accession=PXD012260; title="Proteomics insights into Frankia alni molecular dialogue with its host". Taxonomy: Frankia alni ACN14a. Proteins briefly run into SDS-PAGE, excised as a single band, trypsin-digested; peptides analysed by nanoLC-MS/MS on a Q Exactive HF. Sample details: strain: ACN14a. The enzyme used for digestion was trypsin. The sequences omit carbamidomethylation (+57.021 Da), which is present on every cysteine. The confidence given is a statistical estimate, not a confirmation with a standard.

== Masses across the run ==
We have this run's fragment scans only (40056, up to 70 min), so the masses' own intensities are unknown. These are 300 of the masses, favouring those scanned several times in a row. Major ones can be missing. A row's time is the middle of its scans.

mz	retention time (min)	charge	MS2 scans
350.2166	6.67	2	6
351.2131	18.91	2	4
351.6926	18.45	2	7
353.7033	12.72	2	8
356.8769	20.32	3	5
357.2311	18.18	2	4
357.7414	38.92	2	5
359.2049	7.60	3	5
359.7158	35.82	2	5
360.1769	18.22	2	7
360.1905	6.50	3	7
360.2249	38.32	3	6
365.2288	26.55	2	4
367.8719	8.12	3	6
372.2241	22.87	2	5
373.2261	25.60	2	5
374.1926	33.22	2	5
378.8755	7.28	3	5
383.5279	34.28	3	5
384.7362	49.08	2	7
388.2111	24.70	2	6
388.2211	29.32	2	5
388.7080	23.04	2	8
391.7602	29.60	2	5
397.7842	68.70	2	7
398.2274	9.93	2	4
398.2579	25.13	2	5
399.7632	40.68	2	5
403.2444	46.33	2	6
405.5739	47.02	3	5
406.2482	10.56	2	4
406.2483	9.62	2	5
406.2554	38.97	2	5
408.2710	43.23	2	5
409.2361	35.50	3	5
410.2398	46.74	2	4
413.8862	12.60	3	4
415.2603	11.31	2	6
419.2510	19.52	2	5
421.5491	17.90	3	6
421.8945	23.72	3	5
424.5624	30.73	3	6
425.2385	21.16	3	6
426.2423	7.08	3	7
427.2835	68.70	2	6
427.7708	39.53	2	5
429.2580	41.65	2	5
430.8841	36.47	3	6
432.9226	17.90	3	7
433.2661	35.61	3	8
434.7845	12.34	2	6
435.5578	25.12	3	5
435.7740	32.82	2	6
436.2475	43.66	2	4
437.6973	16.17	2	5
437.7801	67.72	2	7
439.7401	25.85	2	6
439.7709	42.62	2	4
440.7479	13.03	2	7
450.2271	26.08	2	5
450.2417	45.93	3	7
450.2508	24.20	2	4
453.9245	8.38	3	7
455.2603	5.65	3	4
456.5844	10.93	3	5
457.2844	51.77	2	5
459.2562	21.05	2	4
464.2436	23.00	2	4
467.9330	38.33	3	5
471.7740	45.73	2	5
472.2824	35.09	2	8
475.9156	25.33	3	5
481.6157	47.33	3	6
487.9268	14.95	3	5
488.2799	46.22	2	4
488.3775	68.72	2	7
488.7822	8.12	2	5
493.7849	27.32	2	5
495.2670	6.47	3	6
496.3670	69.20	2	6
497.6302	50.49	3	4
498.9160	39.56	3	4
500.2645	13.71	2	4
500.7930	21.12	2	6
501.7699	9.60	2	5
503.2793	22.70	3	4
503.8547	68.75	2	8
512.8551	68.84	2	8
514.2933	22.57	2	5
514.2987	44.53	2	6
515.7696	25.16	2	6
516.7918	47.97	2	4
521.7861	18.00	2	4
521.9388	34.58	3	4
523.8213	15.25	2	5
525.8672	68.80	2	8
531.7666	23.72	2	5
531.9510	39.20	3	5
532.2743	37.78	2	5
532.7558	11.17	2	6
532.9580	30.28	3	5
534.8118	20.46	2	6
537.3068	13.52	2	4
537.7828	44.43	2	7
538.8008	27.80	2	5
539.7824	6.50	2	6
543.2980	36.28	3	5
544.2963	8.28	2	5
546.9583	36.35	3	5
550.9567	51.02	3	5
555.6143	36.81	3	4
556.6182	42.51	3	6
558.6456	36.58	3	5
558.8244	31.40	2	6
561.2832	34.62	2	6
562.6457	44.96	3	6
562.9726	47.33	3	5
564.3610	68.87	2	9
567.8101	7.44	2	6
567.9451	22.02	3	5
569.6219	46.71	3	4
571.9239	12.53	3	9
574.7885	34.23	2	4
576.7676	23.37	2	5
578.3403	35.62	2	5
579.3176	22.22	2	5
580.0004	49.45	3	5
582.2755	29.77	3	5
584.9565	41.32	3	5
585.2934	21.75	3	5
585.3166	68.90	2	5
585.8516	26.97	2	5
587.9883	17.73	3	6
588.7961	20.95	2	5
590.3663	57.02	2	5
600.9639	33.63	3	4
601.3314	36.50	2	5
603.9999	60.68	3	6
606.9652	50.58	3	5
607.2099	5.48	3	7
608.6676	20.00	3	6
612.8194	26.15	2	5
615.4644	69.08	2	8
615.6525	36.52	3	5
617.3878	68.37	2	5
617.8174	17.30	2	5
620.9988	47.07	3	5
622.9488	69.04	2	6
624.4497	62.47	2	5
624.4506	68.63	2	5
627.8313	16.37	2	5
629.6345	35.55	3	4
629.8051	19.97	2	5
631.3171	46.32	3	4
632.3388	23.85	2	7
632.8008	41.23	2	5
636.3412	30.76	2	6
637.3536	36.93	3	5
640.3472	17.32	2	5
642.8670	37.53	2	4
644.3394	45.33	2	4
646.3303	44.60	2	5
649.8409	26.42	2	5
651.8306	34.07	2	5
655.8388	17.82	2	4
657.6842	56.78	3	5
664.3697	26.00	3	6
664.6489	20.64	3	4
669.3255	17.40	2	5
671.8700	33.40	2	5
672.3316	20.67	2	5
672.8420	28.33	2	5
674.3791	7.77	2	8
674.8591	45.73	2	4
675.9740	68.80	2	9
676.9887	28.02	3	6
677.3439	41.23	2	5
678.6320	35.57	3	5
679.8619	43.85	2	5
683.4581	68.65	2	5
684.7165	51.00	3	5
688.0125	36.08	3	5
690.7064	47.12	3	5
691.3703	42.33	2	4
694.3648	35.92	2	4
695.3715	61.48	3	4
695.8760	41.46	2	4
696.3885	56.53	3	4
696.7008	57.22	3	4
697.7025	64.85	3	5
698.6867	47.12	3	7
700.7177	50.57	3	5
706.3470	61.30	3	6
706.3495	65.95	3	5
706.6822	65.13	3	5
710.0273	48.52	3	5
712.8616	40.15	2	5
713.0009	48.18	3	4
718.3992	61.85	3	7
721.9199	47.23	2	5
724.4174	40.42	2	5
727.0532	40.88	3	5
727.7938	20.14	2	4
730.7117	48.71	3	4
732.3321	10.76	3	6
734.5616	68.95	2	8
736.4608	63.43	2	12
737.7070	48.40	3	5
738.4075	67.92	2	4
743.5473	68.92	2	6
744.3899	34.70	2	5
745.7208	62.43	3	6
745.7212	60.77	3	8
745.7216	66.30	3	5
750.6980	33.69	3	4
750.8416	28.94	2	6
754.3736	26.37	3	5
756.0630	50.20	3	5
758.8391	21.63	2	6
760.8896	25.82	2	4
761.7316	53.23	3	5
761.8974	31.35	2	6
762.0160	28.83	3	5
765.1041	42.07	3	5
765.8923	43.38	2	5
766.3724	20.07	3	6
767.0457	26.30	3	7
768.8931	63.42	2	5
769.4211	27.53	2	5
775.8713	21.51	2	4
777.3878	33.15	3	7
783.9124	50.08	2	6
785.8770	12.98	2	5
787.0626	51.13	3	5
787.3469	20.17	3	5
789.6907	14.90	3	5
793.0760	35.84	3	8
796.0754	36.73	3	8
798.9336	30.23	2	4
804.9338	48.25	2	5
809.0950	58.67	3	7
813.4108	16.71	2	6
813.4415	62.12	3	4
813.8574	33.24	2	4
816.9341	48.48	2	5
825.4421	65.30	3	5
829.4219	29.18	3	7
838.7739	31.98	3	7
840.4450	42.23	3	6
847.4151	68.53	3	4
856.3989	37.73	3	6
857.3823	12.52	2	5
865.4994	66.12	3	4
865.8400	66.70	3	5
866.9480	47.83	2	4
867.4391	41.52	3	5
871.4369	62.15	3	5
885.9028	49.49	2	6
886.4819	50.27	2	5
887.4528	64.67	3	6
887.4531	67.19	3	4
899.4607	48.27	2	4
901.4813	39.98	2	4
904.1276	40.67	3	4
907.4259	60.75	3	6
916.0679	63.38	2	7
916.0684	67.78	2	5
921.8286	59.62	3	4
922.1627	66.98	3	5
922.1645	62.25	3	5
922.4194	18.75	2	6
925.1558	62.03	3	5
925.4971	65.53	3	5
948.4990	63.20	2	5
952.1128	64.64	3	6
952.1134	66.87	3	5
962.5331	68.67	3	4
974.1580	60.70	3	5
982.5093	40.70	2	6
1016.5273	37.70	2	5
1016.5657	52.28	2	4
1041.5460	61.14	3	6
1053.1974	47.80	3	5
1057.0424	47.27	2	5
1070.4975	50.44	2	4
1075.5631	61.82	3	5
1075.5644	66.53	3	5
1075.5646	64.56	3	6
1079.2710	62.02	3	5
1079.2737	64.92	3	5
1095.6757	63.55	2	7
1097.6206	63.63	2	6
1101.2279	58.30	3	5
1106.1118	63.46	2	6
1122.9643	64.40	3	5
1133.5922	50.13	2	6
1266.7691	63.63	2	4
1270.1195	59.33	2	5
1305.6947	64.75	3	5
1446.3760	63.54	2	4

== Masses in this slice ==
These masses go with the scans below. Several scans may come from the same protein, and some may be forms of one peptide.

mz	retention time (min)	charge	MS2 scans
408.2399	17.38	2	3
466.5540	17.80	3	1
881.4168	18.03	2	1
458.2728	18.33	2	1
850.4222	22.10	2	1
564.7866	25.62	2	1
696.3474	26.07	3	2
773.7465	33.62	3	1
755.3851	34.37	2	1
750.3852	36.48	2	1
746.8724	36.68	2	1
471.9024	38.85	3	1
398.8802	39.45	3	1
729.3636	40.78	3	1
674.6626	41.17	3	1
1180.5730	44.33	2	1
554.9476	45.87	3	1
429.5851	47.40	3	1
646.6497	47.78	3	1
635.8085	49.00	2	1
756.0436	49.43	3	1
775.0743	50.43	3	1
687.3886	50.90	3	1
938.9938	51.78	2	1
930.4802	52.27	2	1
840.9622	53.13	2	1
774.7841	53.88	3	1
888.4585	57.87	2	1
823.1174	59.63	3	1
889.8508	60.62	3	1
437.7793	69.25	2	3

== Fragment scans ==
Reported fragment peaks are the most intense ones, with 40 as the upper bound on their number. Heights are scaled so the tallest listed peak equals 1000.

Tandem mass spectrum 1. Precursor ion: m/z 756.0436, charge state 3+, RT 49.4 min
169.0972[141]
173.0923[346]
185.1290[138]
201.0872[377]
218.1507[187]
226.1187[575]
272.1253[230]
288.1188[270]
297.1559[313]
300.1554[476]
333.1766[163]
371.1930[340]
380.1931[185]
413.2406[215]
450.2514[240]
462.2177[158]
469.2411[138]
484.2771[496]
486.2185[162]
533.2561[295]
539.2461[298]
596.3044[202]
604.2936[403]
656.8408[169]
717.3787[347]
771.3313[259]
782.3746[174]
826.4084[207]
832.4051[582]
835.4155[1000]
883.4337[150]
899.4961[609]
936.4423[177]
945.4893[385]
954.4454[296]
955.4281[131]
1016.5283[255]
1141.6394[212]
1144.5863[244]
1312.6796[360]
Potential peptides: {"TADPTPQATAPAGAALDLAAEDAK": "99%"}
Protein: Cytidine deaminase (Cytidine aminohydrolase) (CDA) (FRAAL2012, Q0RP72)
Fragment ions: 169.10 int. AP; 173.09 b2; 185.13 int. AL; 218.15 y2; 226.12 int. PQ; 272.13 int. AAE; 288.12 b3; 297.16 int. PQA; 333.18 y3; 371.19 int. AALD; 462.22 y4; 469.24 int. PQATA; 486.22 b5; 533.26 y5; 596.30 int. PTPQAT; 604.29 y6; 656.84 y14²⁺; 717.38 y7; 782.37 b8; 832.41 y8; 936.44 b10-H2O; 945.49 y9; 954.45 b10; 1016.53 y10; 1144.59 y12; 1312.68 y14
Likely interfering peptide: AEVIAIPPGTADMTPQVQTAQK (3+, m/z 756.06): 201.09 b2; 300.16 b3; 413.24 b4; 484.28 b5; 899.50 y8

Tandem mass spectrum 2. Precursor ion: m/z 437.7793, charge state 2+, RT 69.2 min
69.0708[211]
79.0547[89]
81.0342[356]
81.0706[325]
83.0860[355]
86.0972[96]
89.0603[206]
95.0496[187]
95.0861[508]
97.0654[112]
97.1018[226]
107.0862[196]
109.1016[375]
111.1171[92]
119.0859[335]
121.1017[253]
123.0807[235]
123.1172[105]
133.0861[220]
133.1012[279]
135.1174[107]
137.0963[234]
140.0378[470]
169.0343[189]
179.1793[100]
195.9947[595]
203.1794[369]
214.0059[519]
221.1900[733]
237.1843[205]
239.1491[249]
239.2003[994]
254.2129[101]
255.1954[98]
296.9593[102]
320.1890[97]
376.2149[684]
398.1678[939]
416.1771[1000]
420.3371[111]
Potential peptides: unidentified

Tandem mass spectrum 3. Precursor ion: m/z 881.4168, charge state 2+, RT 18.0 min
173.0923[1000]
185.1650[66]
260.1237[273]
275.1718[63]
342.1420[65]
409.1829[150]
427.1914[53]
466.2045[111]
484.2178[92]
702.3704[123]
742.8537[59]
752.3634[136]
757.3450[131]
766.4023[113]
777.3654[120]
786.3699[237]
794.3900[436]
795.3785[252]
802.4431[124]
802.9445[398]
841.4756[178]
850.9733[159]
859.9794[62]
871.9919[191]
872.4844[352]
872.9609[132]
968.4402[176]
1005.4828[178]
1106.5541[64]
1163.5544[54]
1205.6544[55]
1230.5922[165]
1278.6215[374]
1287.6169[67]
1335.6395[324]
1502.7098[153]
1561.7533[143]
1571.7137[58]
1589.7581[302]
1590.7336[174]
Potential peptides: unassigned

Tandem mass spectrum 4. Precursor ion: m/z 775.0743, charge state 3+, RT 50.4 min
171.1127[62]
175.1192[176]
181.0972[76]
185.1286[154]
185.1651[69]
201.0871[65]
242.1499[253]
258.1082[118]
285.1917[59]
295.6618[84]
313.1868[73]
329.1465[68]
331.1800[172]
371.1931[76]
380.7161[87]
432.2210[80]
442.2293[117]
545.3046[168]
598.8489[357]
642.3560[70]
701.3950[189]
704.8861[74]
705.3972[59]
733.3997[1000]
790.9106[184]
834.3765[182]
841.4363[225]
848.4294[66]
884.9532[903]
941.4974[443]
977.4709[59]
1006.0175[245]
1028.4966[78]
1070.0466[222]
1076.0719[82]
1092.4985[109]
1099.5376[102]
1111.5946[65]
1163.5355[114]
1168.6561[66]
Potential peptides: {"ALGAEISTDGPDWIVRPAPTTR": "99%"}
Protein: 3-phosphoshikimate 1-carboxyvinyltransferase (aroA, Q0RD35)
Fragment ions: 171.11 int. LG; 175.12 y1; 185.13 b2; 201.09 int. AE; 242.15 b3; 258.11 int. GAE; 285.19 a4; 313.19 b4; 371.19 int. LGAE; 442.23 b5; 545.30 y5; 598.85 y10²⁺; 704.89 y12²⁺; 733.40 y13²⁺; 790.91 y14²⁺; 841.44 b16²⁺; 884.95 y16²⁺; 941.50 y17²⁺; 1006.02 y18²⁺; 1070.05 y20²⁺

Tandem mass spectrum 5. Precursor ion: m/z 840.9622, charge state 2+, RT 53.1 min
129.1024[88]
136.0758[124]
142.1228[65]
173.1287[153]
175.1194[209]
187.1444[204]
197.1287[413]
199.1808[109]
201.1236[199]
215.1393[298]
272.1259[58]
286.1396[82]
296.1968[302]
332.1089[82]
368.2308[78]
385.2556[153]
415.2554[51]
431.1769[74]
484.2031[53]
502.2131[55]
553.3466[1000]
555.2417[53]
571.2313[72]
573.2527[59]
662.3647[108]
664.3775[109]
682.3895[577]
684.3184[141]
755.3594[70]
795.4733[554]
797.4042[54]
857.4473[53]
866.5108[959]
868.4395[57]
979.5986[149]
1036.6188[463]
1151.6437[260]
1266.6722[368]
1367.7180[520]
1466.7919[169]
Potential peptides: {"ITVTDDGLAIEPAPLR": "99%"}
Protein: 3-phosphoshikimate 1-carboxyvinyltransferase (aroA, Q0RD35)
Fragment ions: 173.13 int. TV-CO; 175.12 y1; 187.14 a2; 197.13 b2-H2O; 201.12 int. TV; 215.14 b2; 286.14 int. DGL; 296.20 b3-H2O; 332.11 int. TDD; 368.23 y3-NH3; 385.26 y3; 415.26 b4; 431.18 int. VTDD; 553.35 y5; 664.38 y6-H2O; 682.39 y6; 684.32 b7-H2O; 795.47 y7; 797.40 b8-H2O; 866.51 y8; 868.44 b9-H2O; 979.60 y9; 1036.62 y10; 1151.64 y11; 1266.67 y12; 1367.72 y13; 1466.79 y14

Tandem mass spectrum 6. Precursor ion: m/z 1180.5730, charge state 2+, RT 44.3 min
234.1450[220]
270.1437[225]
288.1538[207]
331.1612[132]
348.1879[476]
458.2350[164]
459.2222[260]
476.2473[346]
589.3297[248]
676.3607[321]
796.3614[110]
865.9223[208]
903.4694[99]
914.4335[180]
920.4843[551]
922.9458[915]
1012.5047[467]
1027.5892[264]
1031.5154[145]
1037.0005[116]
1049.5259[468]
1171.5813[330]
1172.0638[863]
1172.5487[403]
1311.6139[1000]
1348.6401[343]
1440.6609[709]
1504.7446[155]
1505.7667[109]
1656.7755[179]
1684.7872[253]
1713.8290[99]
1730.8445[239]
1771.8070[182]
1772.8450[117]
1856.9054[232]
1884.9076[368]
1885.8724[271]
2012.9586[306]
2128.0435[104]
Potential peptides: {"SSLLDNPERPSDEPFSLQNSK": "99%"}
Protein: AIM24 family protein (FRAAL4475, Q0RHB4)
Fragment ions: 234.15 y2; 270.14 b3-H2O; 288.15 b3; 331.16 y3-NH3; 348.19 y3; 458.24 y4-H2O; 459.22 y4-NH3; 476.25 y4; 589.33 y5; 676.36 y6; 865.92 y15²⁺; 903.47 y8-NH3; 914.43 y16-NH3²⁺; 920.48 y8; 922.95 y16²⁺; 1012.50 b9; 1031.52 y9-H2O; 1037.00 y18²⁺; 1049.53 y9; 1171.58 precursor-H2O²⁺; 1172.06 precursor-NH3²⁺; 1311.61 b12; 1348.64 y12; 1440.66 b13; 1504.74 y13; 1684.79 b15; 1713.83 y15-NH3; 1730.84 y15; 1771.81 b16; 1856.91 a17; 1884.91 b17; 2012.96 b18

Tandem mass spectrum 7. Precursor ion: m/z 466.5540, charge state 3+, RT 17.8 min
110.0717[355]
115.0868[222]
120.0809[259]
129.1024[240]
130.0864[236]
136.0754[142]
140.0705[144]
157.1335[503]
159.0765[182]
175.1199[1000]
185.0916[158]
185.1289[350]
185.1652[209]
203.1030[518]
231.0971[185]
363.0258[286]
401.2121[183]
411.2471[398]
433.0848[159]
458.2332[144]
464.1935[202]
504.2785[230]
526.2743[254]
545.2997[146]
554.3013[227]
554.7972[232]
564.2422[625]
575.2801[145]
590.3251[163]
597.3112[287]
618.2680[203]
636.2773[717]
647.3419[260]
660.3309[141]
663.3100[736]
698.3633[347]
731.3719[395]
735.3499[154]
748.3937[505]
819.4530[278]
Potential peptides: {"YRDEVVATCER": "99%"}
Protein: Phytoene dehydrogenase (Phytoene desaturase) (crtD, Q0RNS7)
Fragment ions: 136.08 Imm-Y; 175.12 y1; 464.19 y3; 564.24 b4; 618.27 y5-H2O; 636.28 y5; 663.31 b5; 735.35 y6

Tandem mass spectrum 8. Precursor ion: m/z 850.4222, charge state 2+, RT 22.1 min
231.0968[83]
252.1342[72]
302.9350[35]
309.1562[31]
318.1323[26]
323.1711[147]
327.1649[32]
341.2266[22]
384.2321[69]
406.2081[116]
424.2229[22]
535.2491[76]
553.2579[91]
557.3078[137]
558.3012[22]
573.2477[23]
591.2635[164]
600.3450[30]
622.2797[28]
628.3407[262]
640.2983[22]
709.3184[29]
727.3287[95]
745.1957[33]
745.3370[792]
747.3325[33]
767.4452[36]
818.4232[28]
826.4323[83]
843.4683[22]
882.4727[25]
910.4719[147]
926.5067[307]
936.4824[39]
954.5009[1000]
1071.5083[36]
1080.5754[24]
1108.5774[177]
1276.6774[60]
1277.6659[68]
Potential peptides: {"ALRSEAPTQPGPATESS at M+1": "90%"}
Protein: Phytoene dehydrogenase (Phytoene desaturase) (crtD, Q0RNS7)
Fragment ions: 231.10 int. TE; 252.13 int. PGP; 309.16 int. PTQ-H2O; 318.13 int. TES; 323.17 int. PGPA; 327.16 int. PTQ; 341.23 b3; 424.22 int. PTQP; 557.31 b5; 573.25 y6-H2O; 591.26 y6; 600.35 a6; 628.34 b6; 727.33 y8-H2O; 745.34 y8; 826.43 b8; 926.51 a9; 936.48 b9-H2O; 954.50 b9; 1071.51 y11; 1080.58 a11; 1108.58 b11; 1276.68 b13

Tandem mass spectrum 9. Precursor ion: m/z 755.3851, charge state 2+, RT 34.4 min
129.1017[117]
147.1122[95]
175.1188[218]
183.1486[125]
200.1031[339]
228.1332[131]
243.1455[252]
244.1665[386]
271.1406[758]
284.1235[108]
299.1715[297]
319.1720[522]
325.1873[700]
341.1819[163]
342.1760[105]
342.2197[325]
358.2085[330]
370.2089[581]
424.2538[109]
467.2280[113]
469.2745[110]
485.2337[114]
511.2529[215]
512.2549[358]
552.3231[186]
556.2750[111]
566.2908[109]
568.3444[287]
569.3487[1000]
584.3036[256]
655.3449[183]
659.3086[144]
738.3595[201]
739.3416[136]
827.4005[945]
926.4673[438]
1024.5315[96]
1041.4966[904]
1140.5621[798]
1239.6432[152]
Potential peptides: {"AAGAVVDVAPPGADGSR": "99%"}
Protein: 3-phosphoshikimate 1-carboxyvinyltransferase (aroA, Q0RD35)
Fragment ions: 175.12 y1; 200.10 b3; 228.13 int. GAV; 243.15 a4; 271.14 b4; 299.17 int. AGAV; 319.17 y3; 370.21 b5; 469.27 b6; 566.29 b7-H2O; 584.30 b7; 659.31 y7; 738.36 y8-H2O; 739.34 y8-NH3; 827.40 y9; 926.47 y10; 1041.50 y11; 1140.56 y12; 1239.64 y13

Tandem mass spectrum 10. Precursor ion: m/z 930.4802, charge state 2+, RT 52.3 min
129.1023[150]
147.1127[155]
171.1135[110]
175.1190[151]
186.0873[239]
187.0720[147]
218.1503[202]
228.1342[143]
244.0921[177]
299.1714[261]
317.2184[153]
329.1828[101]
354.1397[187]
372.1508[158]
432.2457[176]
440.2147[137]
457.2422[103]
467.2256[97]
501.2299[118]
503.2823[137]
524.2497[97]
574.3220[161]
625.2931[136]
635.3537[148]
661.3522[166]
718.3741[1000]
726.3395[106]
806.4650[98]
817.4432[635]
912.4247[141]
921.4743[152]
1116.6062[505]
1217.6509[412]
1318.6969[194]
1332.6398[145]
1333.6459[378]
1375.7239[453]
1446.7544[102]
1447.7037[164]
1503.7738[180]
Potential peptides: {"IGGEGAGTTWLVGSAADVAK": "99%"}
Protein: Alkanesulfonate monooxygenase (ssuD, Q0RHF4)
Fragment ions: 129.10 y1-H2O; 147.11 y1; 171.11 b2; 186.09 int. GAG; 187.07 int. GE; 218.15 y2; 228.13 b3; 244.09 int. GGE; 317.22 y3; 432.25 y4; 467.23 b6-H2O; 503.28 y5; 524.25 b7-H2O; 574.32 y6; 625.29 b8-H2O; 661.35 y7; 718.37 y8; 726.34 b9-H2O; 817.44 y9; 912.42 b10-H2O; 921.47 precursor-H2O²⁺; 1116.61 y11; 1217.65 y12; 1318.70 y13; 1375.72 y14; 1446.75 y15; 1503.77 y16

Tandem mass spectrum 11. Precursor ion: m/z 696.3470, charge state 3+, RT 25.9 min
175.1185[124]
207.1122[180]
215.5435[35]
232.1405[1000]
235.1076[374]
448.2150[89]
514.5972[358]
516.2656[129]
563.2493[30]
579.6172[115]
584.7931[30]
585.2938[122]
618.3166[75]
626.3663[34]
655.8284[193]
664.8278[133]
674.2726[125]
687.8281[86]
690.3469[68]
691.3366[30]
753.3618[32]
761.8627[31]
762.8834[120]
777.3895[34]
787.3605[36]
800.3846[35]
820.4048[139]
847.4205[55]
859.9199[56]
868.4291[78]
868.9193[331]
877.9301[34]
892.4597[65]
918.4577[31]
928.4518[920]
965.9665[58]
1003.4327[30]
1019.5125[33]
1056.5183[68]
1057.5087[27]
Potential peptides: {"AYVPDGRPAEGAALRDTDGR": "90%"}
Protein: Cytidine deaminase (Cytidine aminohydrolase) (CDA) (FRAAL2012, Q0RP72)
Fragment ions: 175.12 y1; 207.11 a2; 232.14 y2; 235.11 b2; 448.22 y4; 516.27 y10²⁺; 563.25 y5; 585.29 y17³⁺; 618.32 y18³⁺; 655.83 y13-H2O²⁺; 664.83 y13²⁺; 690.35 precursor-H2O³⁺; 762.88 y15-NH3²⁺; 820.40 b16²⁺; 868.43 y17-H2O²⁺; 868.92 y17-NH3²⁺; 918.46 y18-NH3²⁺; 928.45 b18²⁺; 1056.52 b10

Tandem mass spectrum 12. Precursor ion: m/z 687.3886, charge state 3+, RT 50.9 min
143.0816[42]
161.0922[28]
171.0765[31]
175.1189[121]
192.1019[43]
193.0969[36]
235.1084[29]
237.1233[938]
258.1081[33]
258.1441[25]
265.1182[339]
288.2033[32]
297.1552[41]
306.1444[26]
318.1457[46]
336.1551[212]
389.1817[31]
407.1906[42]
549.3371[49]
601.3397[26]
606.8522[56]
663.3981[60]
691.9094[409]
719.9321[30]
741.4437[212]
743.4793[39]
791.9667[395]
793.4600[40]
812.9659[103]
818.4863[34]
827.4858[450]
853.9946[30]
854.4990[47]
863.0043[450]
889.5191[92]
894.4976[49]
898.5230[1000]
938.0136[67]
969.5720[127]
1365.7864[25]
Potential peptides: {"TYAAATVGLSRPELAISALR": "99%"}
Protein: Cytidine deaminase (Cytidine aminohydrolase) (CDA) (FRAAL2012, Q0RP72)
Fragment ions: 143.08 int. AA; 175.12 y1; 235.11 int. YA; 237.12 a2; 258.14 int. TVG; 265.12 b2; 288.20 y2; 306.14 int. YAA; 318.15 b3-H2O; 336.16 b3; 389.18 b4-H2O; 407.19 b4; 606.85 y11²⁺; 663.40 y12²⁺; 691.91 y13²⁺; 741.44 y14²⁺; 743.48 y7; 791.97 y15²⁺; 818.49 y16-H2O²⁺; 827.49 y16²⁺; 853.99 y17-H2O²⁺; 854.50 y17-H2O²⁺ 13C; 863.00 y17²⁺; 889.52 y18-H2O²⁺; 898.52 y18²⁺; 969.57 y9; 1365.79 y13-NH3

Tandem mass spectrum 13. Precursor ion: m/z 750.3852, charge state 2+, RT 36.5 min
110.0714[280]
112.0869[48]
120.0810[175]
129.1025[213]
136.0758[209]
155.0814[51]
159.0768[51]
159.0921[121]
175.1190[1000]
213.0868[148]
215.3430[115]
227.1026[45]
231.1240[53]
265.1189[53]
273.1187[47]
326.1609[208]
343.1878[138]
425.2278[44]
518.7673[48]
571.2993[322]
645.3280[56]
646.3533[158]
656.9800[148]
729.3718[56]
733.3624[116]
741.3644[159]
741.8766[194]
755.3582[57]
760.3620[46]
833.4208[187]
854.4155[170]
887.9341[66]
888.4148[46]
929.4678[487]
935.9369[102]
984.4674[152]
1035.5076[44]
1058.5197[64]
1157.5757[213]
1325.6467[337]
Potential peptides: {"WRVEPGELTAADR": "90%"}
Protein: 3-phosphoshikimate 1-carboxyvinyltransferase (aroA, Q0RD35)
Fragment ions: 112.09 Imm-R-NH3; 155.08 int. PG; 159.09 Imm-W; 175.12 y1; 227.10 int. EP; 273.12 y2-NH3; 326.16 b2-NH3; 343.19 b2; 425.23 b3-NH3; 571.30 b4; 646.35 y6; 741.88 precursor-NH3²⁺; 854.42 b7; 929.47 y9; 1058.52 y10; 1157.58 y11; 1325.65 b12

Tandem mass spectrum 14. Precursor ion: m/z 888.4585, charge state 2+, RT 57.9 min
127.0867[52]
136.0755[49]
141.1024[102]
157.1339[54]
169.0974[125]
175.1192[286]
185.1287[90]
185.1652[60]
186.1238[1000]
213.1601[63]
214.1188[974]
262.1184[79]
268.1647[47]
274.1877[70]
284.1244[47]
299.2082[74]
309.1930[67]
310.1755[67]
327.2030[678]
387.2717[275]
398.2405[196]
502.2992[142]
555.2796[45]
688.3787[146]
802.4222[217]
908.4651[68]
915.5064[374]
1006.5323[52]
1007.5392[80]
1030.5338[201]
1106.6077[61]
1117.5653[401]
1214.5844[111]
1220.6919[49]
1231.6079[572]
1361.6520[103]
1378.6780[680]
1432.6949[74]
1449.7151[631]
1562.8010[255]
Potential peptides: {"NVLAFNSDLNWDLVR": "99%"}
Protein: AIM24 family protein (FRAAL4475, Q0RHB4)
Fragment ions: 157.13 int. LA-CO; 175.12 y1; 185.13 int. LA; 185.17 int. VL-CO; 186.12 a2; 213.16 int. VL; 214.12 b2; 262.12 int. FN; 274.19 y2; 299.21 a3; 309.19 b3-H2O; 310.18 b3-NH3; 327.20 b3; 387.27 y3; 398.24 b4; 502.30 y4; 688.38 y5; 802.42 y6; 915.51 y7; 1030.53 y8; 1117.57 y9; 1214.58 y10-NH3; 1231.61 y10; 1361.65 y11-NH3; 1378.68 y11; 1432.69 y12-NH3; 1449.72 y12; 1562.80 y13

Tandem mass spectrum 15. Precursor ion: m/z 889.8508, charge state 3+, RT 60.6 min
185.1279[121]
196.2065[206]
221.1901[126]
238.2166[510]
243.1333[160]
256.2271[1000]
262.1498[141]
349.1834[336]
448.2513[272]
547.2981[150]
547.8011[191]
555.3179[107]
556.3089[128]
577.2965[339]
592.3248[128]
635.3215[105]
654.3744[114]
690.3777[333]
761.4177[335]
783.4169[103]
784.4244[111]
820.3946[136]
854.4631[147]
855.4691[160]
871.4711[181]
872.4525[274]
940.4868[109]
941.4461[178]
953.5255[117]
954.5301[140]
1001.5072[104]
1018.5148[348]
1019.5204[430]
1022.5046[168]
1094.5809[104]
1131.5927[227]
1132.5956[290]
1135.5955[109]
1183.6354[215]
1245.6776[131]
Potential peptides: unknown

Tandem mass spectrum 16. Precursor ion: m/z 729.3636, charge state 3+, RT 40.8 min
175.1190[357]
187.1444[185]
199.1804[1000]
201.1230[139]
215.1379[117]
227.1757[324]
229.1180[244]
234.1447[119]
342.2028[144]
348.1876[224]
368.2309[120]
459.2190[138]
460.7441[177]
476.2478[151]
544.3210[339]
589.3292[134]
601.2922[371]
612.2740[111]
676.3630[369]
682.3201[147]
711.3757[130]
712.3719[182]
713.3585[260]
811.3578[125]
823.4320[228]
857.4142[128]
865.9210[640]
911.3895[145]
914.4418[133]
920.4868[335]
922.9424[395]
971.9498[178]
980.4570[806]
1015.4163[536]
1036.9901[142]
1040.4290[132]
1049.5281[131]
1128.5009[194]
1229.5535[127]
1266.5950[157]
Compared with scan 6, the neutral mass is about 174.06 Da lighter. Recurring here: that scan's y4, y5, y6, y8, y9, y15²⁺, y16²⁺ and y18²⁺. Shifted by that mass: scan 6's b13 to 1266.60 (b11 here).
Potential peptides: {"LLDNPERPSDEPFSLQNSK": "99%"}
Protein: AIM24 family protein (FRAAL4475, Q0RHB4)
Fragment ions: 199.18 a2; 201.12 int. SL; 227.18 b2; 229.12 int. LD; 234.14 y2; 342.20 b3; 348.19 y3; 459.22 y4-NH3; 460.74 y8²⁺; 476.25 y4; 589.33 y5; 676.36 y6; 682.32 int. PERPSD; 823.43 y7; 857.41 y15-NH3²⁺; 865.92 y15²⁺; 920.49 y8; 922.94 y16²⁺; 971.95 y17-NH3²⁺; 980.46 y17²⁺; 1036.99 y18²⁺; 1049.53 y9; 1266.60 b11

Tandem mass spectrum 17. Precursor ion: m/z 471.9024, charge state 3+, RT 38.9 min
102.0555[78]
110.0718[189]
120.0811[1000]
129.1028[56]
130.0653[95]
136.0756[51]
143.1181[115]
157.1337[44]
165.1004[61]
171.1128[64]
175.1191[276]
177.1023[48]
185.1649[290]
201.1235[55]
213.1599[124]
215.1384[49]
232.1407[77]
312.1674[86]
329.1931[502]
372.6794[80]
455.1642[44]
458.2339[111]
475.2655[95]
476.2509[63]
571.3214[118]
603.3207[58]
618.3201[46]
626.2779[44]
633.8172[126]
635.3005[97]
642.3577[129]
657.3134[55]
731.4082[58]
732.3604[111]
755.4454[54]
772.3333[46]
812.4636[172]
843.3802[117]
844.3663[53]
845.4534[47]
Potential peptides: {"FGMEHGLALEPGR": "99%"}
Protein: Glutamine synthetase (FRAAL6426, Q0RBY1)
Fragment ions: 102.06 Imm-E; 110.07 Imm-H; 120.08 Imm-F; 143.12 int. GL-CO; 165.10 y3²⁺; 171.11 int. GL; 175.12 y1; 177.10 a2; 232.14 y2; 312.17 y3-NH3; 329.19 y3; 458.23 y4; 475.27 y9²⁺; 571.32 y5; 633.82 y12²⁺; 642.36 y6; 755.45 y7; 812.46 y8; 843.38 b8

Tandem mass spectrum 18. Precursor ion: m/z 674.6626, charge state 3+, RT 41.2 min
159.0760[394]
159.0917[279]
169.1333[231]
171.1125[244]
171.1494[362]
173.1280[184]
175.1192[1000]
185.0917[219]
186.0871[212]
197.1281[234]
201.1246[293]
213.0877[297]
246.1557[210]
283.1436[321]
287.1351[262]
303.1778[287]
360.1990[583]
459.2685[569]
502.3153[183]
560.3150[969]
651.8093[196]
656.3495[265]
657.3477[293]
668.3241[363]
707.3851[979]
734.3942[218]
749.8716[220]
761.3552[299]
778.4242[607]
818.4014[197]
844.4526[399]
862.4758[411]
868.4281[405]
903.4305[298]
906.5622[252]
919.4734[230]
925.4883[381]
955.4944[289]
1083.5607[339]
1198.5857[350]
Potential peptides: {"TGQTLGEHDGTFAFTVGQR": "99%"}
Protein: tRNA-specific 2-thiouridylase MnmA (mnmA, Q0RDH6)
Fragment ions: 159.08 b2; 171.11 int. LG; 173.13 int. TV-CO; 175.12 y1; 186.09 int. GQ; 201.12 int. TV; 287.14 b3; 303.18 y2; 360.20 y3; 459.27 y4; 560.32 y5; 668.32 y12²⁺; 707.39 y6; 761.36 y14²⁺; 778.42 y7; 868.43 y16²⁺; 925.49 y8; 1083.56 y10; 1198.59 y11

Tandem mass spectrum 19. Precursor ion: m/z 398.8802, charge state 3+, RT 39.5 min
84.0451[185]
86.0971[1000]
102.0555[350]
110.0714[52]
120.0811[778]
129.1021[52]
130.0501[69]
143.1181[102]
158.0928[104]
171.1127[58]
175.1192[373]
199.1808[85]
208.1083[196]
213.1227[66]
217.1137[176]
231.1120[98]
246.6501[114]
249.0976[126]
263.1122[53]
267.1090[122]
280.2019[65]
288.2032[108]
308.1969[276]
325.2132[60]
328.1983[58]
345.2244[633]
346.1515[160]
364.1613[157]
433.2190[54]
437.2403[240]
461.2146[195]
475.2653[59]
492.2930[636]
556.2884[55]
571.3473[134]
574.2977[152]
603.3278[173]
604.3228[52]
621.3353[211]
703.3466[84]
Potential peptides: {"EHPPLEFGLR": "99%"}
Protein: Alkanesulfonate monooxygenase (ssuD, Q0RHF4)
Fragment ions: 84.05 Imm-E-H2O; 86.10 Imm-L/I; 102.06 a1; 110.07 Imm-H; 120.08 Imm-F; 143.12 int. GL-CO; 158.09 y1-NH3; 171.11 int. GL; 175.12 y1; 231.11 b4²⁺; 246.65 y4²⁺; 249.10 b2-H2O; 267.11 b2; 288.20 y2; 308.20 int. PPL; 328.20 y3-NH3; 345.22 y3; 346.15 b3-H2O; 364.16 b3; 433.22 a4; 437.24 int. PPLE; 461.21 b4; 475.27 y4-NH3; 492.29 y4; 556.29 b5-H2O; 574.30 b5; 603.33 y5-H2O; 621.34 y5; 703.35 b6

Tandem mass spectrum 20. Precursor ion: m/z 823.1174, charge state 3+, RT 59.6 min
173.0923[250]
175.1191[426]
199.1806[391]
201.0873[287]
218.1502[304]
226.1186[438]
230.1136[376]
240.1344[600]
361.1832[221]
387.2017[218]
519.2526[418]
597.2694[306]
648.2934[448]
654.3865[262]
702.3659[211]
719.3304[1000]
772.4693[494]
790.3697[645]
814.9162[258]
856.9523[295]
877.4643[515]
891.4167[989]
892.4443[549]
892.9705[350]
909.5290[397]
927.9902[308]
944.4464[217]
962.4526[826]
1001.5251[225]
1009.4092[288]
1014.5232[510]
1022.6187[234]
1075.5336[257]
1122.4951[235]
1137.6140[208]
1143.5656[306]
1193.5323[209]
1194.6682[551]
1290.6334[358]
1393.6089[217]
Potential peptides: {"LLPAAFAAFEEIGDLHGQSLVLR": "90%"}
Protein: Regulatory protein (AfsR-like protein) (FRAAL2534, Q0RMR6)
Fragment ions: 175.12 y1; 199.18 a2; 240.13 int. PAA; 387.20 int. PAAF; 772.47 y7; 856.95 y15²⁺; 909.53 y8; 927.99 y17²⁺; 1001.53 y18²⁺; 1022.62 y9; 1194.67 y11
Likely interfering peptide: TAGLFSSDDDLAAELATAAESAGER (3+, m/z 823.39): 173.09 b2; 230.11 b3; 361.18 y3; 519.25 y5; 648.29 y6; 719.33 y7; 790.37 y8; 891.42 y9; 962.45 y10; 1009.41 b10; 1075.53 y11; 1122.50 b11; 1193.53 b12; 1393.61 b14

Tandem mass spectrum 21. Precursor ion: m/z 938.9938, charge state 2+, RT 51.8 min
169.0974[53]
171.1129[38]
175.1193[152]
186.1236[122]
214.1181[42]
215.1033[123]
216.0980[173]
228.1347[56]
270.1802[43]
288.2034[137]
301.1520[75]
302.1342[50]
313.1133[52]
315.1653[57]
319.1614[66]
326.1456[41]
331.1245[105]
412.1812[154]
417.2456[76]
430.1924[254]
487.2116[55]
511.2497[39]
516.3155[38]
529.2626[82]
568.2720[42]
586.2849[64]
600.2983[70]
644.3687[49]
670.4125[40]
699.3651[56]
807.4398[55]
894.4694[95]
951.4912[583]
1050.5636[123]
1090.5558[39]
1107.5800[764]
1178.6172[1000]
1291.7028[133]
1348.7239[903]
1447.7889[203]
Potential peptides: {"VDSQVGIAGVGSYQVELR": "99%"}
Protein: AIM24 family protein (FRAAL4475, Q0RHB4)
Fragment ions: 171.11 int. GI; 175.12 y1; 214.12 int. GVG; 215.10 b2; 216.10 int. SQ; 228.13 int. QV; 270.18 int. VGI; 288.20 y2; 301.15 int. GVGS; 302.13 b3; 313.11 int. DSQ-H2O; 315.17 int. SQV; 331.12 int. DSQ; 412.18 b4-H2O; 417.25 y3; 430.19 b4; 511.25 b5-H2O; 516.32 y4; 529.26 b5; 568.27 b6-H2O; 586.28 b6; 644.37 y5; 699.37 b7; 807.44 y6; 894.47 y7; 951.49 y8; 1050.56 y9; 1090.56 y10-NH3; 1107.58 y10; 1178.62 y11; 1291.70 y12; 1348.72 y13; 1447.79 y14

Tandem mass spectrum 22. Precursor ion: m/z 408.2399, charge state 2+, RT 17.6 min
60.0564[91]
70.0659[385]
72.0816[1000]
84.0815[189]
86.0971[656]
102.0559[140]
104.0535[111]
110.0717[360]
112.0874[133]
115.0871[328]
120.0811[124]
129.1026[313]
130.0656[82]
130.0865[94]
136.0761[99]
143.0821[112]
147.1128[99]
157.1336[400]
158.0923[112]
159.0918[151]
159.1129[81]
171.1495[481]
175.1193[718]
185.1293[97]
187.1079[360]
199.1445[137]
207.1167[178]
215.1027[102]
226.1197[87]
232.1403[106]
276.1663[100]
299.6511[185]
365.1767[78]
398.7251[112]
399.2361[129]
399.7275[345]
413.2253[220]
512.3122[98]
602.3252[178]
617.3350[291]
Potential peptides: {"VVGSGAGLR": "85%"}
Protein: Glutamine synthetase (FRAAL6426, Q0RBY1)
Fragment ions: 72.08 Imm-V; 86.10 Imm-L/I; 112.09 Imm-R-NH3; 158.09 y1-NH3; 171.15 a2; 175.12 y1; 199.14 b2; 399.24 precursor-H2O²⁺; 399.73 precursor-NH3²⁺; 617.34 y7

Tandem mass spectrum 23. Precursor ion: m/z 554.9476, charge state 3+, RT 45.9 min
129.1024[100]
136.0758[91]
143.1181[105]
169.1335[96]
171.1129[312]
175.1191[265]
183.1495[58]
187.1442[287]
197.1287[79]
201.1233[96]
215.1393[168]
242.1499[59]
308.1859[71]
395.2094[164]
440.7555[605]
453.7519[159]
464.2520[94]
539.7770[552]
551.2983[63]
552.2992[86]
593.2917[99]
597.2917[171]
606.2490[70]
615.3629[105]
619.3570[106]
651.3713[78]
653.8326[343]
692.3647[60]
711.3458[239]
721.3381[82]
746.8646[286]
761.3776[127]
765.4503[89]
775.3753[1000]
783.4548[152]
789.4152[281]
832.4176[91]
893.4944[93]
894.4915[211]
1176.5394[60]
Potential peptides: {"LGADIDGDRMPFTVR": "99%"}
Protein: 3-phosphoshikimate 1-carboxyvinyltransferase (aroA, Q0RD35)
Fragment ions: 143.12 a2; 171.11 b2; 175.12 y1; 201.12 int. TV; 242.15 b3; 453.75 y7²⁺; 539.78 y9²⁺; 597.29 y10²⁺; 619.36 y5; 653.83 y11²⁺; 711.35 y12²⁺; 746.86 y13²⁺; 775.38 y14²⁺; 1176.54 y10-NH3

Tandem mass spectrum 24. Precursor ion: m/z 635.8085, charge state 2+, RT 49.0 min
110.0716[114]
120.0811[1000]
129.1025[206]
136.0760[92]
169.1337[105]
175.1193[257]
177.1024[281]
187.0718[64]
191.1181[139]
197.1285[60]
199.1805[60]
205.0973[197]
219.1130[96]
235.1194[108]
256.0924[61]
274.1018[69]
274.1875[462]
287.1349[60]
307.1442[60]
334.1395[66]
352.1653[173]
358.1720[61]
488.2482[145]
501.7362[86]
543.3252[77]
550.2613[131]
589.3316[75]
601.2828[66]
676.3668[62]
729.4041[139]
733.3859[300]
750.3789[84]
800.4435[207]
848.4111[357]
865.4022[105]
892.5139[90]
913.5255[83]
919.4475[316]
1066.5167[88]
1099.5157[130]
Potential peptides: {"GFFADGSSLDVR": "99%"}
Protein: Phytoene dehydrogenase (Phytoene desaturase) (crtD, Q0RNS7)
Fragment ions: 120.08 Imm-F; 175.12 y1; 177.10 a2; 187.07 int. AD; 191.12 int. FA-CO; 205.10 b2; 219.11 int. FA; 274.19 y2; 334.14 int. FAD; 352.17 b3; 589.33 y5; 676.37 y6; 733.39 y7; 848.41 y8; 919.45 y9; 1066.52 y10

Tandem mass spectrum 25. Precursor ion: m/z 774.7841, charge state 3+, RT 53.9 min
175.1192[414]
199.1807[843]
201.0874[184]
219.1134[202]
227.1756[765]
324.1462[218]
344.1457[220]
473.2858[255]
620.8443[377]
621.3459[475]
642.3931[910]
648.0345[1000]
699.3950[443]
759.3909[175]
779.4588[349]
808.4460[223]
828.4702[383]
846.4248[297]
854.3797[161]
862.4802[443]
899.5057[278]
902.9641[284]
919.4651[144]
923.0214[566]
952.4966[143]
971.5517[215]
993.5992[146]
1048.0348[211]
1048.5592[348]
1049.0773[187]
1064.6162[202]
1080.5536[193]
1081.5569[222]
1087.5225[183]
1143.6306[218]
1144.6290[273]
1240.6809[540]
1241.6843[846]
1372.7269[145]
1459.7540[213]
Potential peptides: {"LLPGPPGSNAQLLATLHPSAVLR": "90%"}
Protein: Type-4 uracil-DNA glycosylase (FRAAL0102, Q0RUF7)
Fragment ions: 175.12 y1; 199.18 a2; 227.18 b2; 642.39 y6; 699.40 y21³⁺; 779.46 y7; 923.02 y18²⁺; 971.55 y19²⁺; 993.60 y9; 1064.62 y10; 1241.68 b13-NH3
Likely interfering peptide: ILLAGDAAHSMPPFAGQGLGAGLR (3+, m/z 774.08): 473.29 y5; 828.47 y9; 862.48 b9; 899.51 y10; 1080.55 b11; 1143.63 y12; 1240.68 y13

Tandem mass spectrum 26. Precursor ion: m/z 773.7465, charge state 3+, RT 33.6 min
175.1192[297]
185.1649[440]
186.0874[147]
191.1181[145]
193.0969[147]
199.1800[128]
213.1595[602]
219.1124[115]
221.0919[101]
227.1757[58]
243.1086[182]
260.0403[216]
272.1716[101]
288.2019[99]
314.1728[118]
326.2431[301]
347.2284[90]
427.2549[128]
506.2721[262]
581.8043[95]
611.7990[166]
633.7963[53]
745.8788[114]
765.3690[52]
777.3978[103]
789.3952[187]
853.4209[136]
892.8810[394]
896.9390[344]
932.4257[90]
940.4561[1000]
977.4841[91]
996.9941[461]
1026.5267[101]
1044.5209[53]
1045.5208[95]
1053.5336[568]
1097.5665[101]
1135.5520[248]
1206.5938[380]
Potential peptides: no reliable match

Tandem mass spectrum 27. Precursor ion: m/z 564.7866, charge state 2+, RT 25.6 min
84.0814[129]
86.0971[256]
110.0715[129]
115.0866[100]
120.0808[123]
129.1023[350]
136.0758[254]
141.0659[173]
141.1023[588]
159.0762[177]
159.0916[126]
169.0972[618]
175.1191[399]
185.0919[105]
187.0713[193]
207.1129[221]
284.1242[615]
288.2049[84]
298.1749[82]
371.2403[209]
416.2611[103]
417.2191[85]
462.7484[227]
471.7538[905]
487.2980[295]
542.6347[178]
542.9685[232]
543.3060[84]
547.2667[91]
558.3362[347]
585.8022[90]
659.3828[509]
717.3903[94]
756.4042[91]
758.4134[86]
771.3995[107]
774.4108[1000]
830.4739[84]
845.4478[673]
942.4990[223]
Potential peptides: {"ADPADTAAQIR": "99%"}
Protein: Phytoene dehydrogenase (Phytoene desaturase) (crtD, Q0RNS7)
Fragment ions: 86.10 Imm-L/I; 141.10 int. PA-CO; 159.08 a2; 169.10 int. PA; 175.12 y1; 187.07 b2; 284.12 b3; 288.20 y2; 416.26 y3; 462.75 y9-H2O²⁺; 471.75 y9²⁺; 487.30 y4; 558.34 y5; 659.38 y6; 756.40 y7-H2O; 774.41 y7; 845.45 y8; 942.50 y9

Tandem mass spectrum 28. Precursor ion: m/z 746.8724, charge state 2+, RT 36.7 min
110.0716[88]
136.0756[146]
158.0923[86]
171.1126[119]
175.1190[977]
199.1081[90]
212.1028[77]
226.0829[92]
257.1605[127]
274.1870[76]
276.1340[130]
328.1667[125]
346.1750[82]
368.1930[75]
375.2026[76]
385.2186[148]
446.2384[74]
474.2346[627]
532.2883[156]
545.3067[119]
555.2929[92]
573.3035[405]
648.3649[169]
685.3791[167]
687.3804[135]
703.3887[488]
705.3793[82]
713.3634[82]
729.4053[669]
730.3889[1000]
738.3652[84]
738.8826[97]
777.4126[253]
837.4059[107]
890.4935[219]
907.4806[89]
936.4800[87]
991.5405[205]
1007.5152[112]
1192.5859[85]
Potential peptides: {"GTAAGQAVVLYDGDR": "85%"}
Protein: tRNA-specific 2-thiouridylase MnmA (mnmA, Q0RDH6)
Fragment ions: 136.08 Imm-Y; 158.09 y1-NH3; 175.12 y1; 212.10 b3-H2O; 738.37 precursor-NH3²⁺; 837.41 y7; 936.48 y8; 1007.52 y9; 1192.59 y11
Likely interfering peptide: ENEQTLESTLATR (2+, m/z 746.37): 648.36 y6; 777.41 y7; 890.49 y8; 991.54 y9

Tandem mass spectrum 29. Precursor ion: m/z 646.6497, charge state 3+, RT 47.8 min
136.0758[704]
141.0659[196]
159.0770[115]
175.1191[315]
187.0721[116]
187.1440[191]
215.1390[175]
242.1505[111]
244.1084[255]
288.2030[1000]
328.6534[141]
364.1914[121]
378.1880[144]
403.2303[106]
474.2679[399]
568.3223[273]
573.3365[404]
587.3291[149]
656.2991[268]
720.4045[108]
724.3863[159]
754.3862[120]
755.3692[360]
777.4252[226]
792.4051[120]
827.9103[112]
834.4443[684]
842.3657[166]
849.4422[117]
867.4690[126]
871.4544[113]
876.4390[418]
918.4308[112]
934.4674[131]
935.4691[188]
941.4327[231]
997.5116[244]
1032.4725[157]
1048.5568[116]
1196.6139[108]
Potential peptides: {"ADPASRDEVYGGFVADLR": "99%"}
Protein: Type-4 uracil-DNA glycosylase (FRAAL0102, Q0RUF7)
Fragment ions: 136.08 Imm-Y; 159.08 a2; 175.12 y1; 187.07 b2; 288.20 y2; 403.23 y3; 474.27 y4; 573.34 y5; 656.30 int. PASRDE; 720.40 y6; 777.43 y7; 827.91 y15²⁺; 834.44 y8; 842.37 b8; 876.44 y16²⁺; 941.43 b9; 997.51 y9

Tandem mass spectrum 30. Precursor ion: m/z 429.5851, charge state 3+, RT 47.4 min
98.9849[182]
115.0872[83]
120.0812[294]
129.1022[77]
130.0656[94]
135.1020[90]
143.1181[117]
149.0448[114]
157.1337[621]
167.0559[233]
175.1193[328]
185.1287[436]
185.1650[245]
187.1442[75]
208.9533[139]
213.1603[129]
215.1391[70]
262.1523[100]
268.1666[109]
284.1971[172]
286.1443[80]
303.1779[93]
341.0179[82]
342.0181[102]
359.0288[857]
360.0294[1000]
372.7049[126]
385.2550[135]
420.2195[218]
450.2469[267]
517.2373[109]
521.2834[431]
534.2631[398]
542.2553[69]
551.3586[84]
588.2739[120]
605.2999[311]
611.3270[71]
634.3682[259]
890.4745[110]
Potential peptides: {"ALVLATLANGTSR": "99%"}
Protein: 3-phosphoshikimate 1-carboxyvinyltransferase (aroA, Q0RD35)
Fragment ions: 157.13 a2; 175.12 y1; 185.13 b2; 262.15 y2; 284.20 b3; 420.22 y4; 517.24 y5-NH3; 534.26 y5; 551.36 b6-H2O; 588.27 y6-NH3; 605.30 y6; 890.47 y9

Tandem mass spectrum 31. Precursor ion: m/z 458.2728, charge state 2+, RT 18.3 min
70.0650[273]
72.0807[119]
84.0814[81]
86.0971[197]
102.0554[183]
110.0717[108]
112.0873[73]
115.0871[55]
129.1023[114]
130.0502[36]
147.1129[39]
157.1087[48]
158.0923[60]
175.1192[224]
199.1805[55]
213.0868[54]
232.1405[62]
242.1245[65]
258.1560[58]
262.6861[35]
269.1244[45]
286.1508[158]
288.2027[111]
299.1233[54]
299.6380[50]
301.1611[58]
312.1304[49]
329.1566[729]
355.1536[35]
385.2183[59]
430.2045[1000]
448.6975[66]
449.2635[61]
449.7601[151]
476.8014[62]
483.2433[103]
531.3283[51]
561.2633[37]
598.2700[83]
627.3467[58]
Potential peptides: {"RLDTVVGR": "90%"}
Protein: Phytoene dehydrogenase (Phytoene desaturase) (crtD, Q0RNS7)
Fragment ions: 72.08 Imm-V; 86.10 Imm-L/I; 112.09 Imm-R-NH3; 157.11 y1-H2O; 158.09 y1-NH3; 175.12 y1; 232.14 y2; 385.22 b3; 449.26 precursor-H2O²⁺; 449.76 precursor-NH3²⁺; 531.33 y5

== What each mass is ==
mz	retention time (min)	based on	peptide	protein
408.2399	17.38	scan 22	VVGSGAGLR	Glutamine synthetase (Q0RBY1)
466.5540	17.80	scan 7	YRDEVVATCER	crtD
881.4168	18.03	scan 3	unknown	-
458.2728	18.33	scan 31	RLDTVVGR	crtD
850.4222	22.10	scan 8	ALRSEAPTQPGPATESS at M+1	crtD
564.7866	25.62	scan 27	ADPADTAAQIR	crtD
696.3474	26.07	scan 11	AYVPDGRPAEGAALRDTDGR	Cytidine deaminase (Cytidine aminohydrolase) (CDA) (Q0RP72)
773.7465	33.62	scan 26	unknown	-
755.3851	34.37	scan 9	AAGAVVDVAPPGADGSR	aroA
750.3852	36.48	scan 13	WRVEPGELTAADR	aroA
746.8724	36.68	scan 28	GTAAGQAVVLYDGDR	mnmA
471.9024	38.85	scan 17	FGMEHGLALEPGR	Glutamine synthetase (Q0RBY1)
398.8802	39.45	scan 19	EHPPLEFGLR	ssuD
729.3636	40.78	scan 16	LLDNPERPSDEPFSLQNSK	AIM24 family protein (Q0RHB4)
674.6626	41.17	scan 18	TGQTLGEHDGTFAFTVGQR	mnmA
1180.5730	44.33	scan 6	SSLLDNPERPSDEPFSLQNSK	AIM24 family protein (Q0RHB4)
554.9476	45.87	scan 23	LGADIDGDRMPFTVR	aroA
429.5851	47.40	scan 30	ALVLATLANGTSR	aroA
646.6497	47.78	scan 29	ADPASRDEVYGGFVADLR	Type-4 uracil-DNA glycosylase (Q0RUF7)
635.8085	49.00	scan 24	GFFADGSSLDVR	crtD
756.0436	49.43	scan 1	TADPTPQATAPAGAALDLAAEDAK	Cytidine deaminase (Cytidine aminohydrolase) (CDA) (Q0RP72)
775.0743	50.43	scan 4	ALGAEISTDGPDWIVRPAPTTR	aroA
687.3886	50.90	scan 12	TYAAATVGLSRPELAISALR	Cytidine deaminase (Cytidine aminohydrolase) (CDA) (Q0RP72)
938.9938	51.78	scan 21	VDSQVGIAGVGSYQVELR	AIM24 family protein (Q0RHB4)
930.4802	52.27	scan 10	IGGEGAGTTWLVGSAADVAK	ssuD
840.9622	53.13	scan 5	ITVTDDGLAIEPAPLR	aroA
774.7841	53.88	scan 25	LLPGPPGSNAQLLATLHPSAVLR	Type-4 uracil-DNA glycosylase (Q0RUF7)
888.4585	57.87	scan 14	NVLAFNSDLNWDLVR	AIM24 family protein (Q0RHB4)
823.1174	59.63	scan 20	LLPAAFAAFEEIGDLHGQSLVLR	Regulatory protein (AfsR-like protein) (Q0RMR6)
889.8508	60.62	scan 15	unknown	-
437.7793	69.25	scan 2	unknown	-

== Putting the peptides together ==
- Scans 1, 11 and 12: 3 peptides of Cytidine deaminase (Cytidine aminohydrolase) (CDA) (FRAAL2012, Q0RP72). These scans cover residues 2-25 and 37-76 of its 134 residues.
- Scans 4, 5, 9, 13, 23 and 30: 6 peptides of 3-phosphoshikimate 1-carboxyvinyltransferase (aroA, Q0RD35). These scans cover residues 42-54, 73-94, 147-161, 220-236, 238-250 and 373-388 of its 439 residues.
- Scans 6, 14, 16 and 21: 4 peptides of AIM24 family protein (FRAAL4475, Q0RHB4). These scans cover residues 93-113 and 200-232 of its 378 residues.
- Scans 7, 8, 24, 27 and 31: 5 peptides of Phytoene dehydrogenase (Phytoene desaturase) (crtD, Q0RNS7). These scans cover residues 96-118, 174-181, 397-407 and 501-517 of its 517 residues.
- Scans 10 and 19: 2 peptides of Alkanesulfonate monooxygenase (ssuD, Q0RHF4). These scans cover residues 224-233 and 299-318 of its 357 residues.
- Scans 17 and 22: 2 peptides of Glutamine synthetase (FRAAL6426, Q0RBY1). These scans cover residues 355-363 and 388-400 of its 469 residues.
- Scans 18 and 28: 2 peptides of tRNA-specific 2-thiouridylase MnmA (mnmA, Q0RDH6). These scans cover residues 221-239 and 326-340 of its 352 residues.
- Scans 25 and 29: 2 peptides of Type-4 uracil-DNA glycosylase (FRAAL0102, Q0RUF7). These scans cover residues 112-152 of its 171 residues.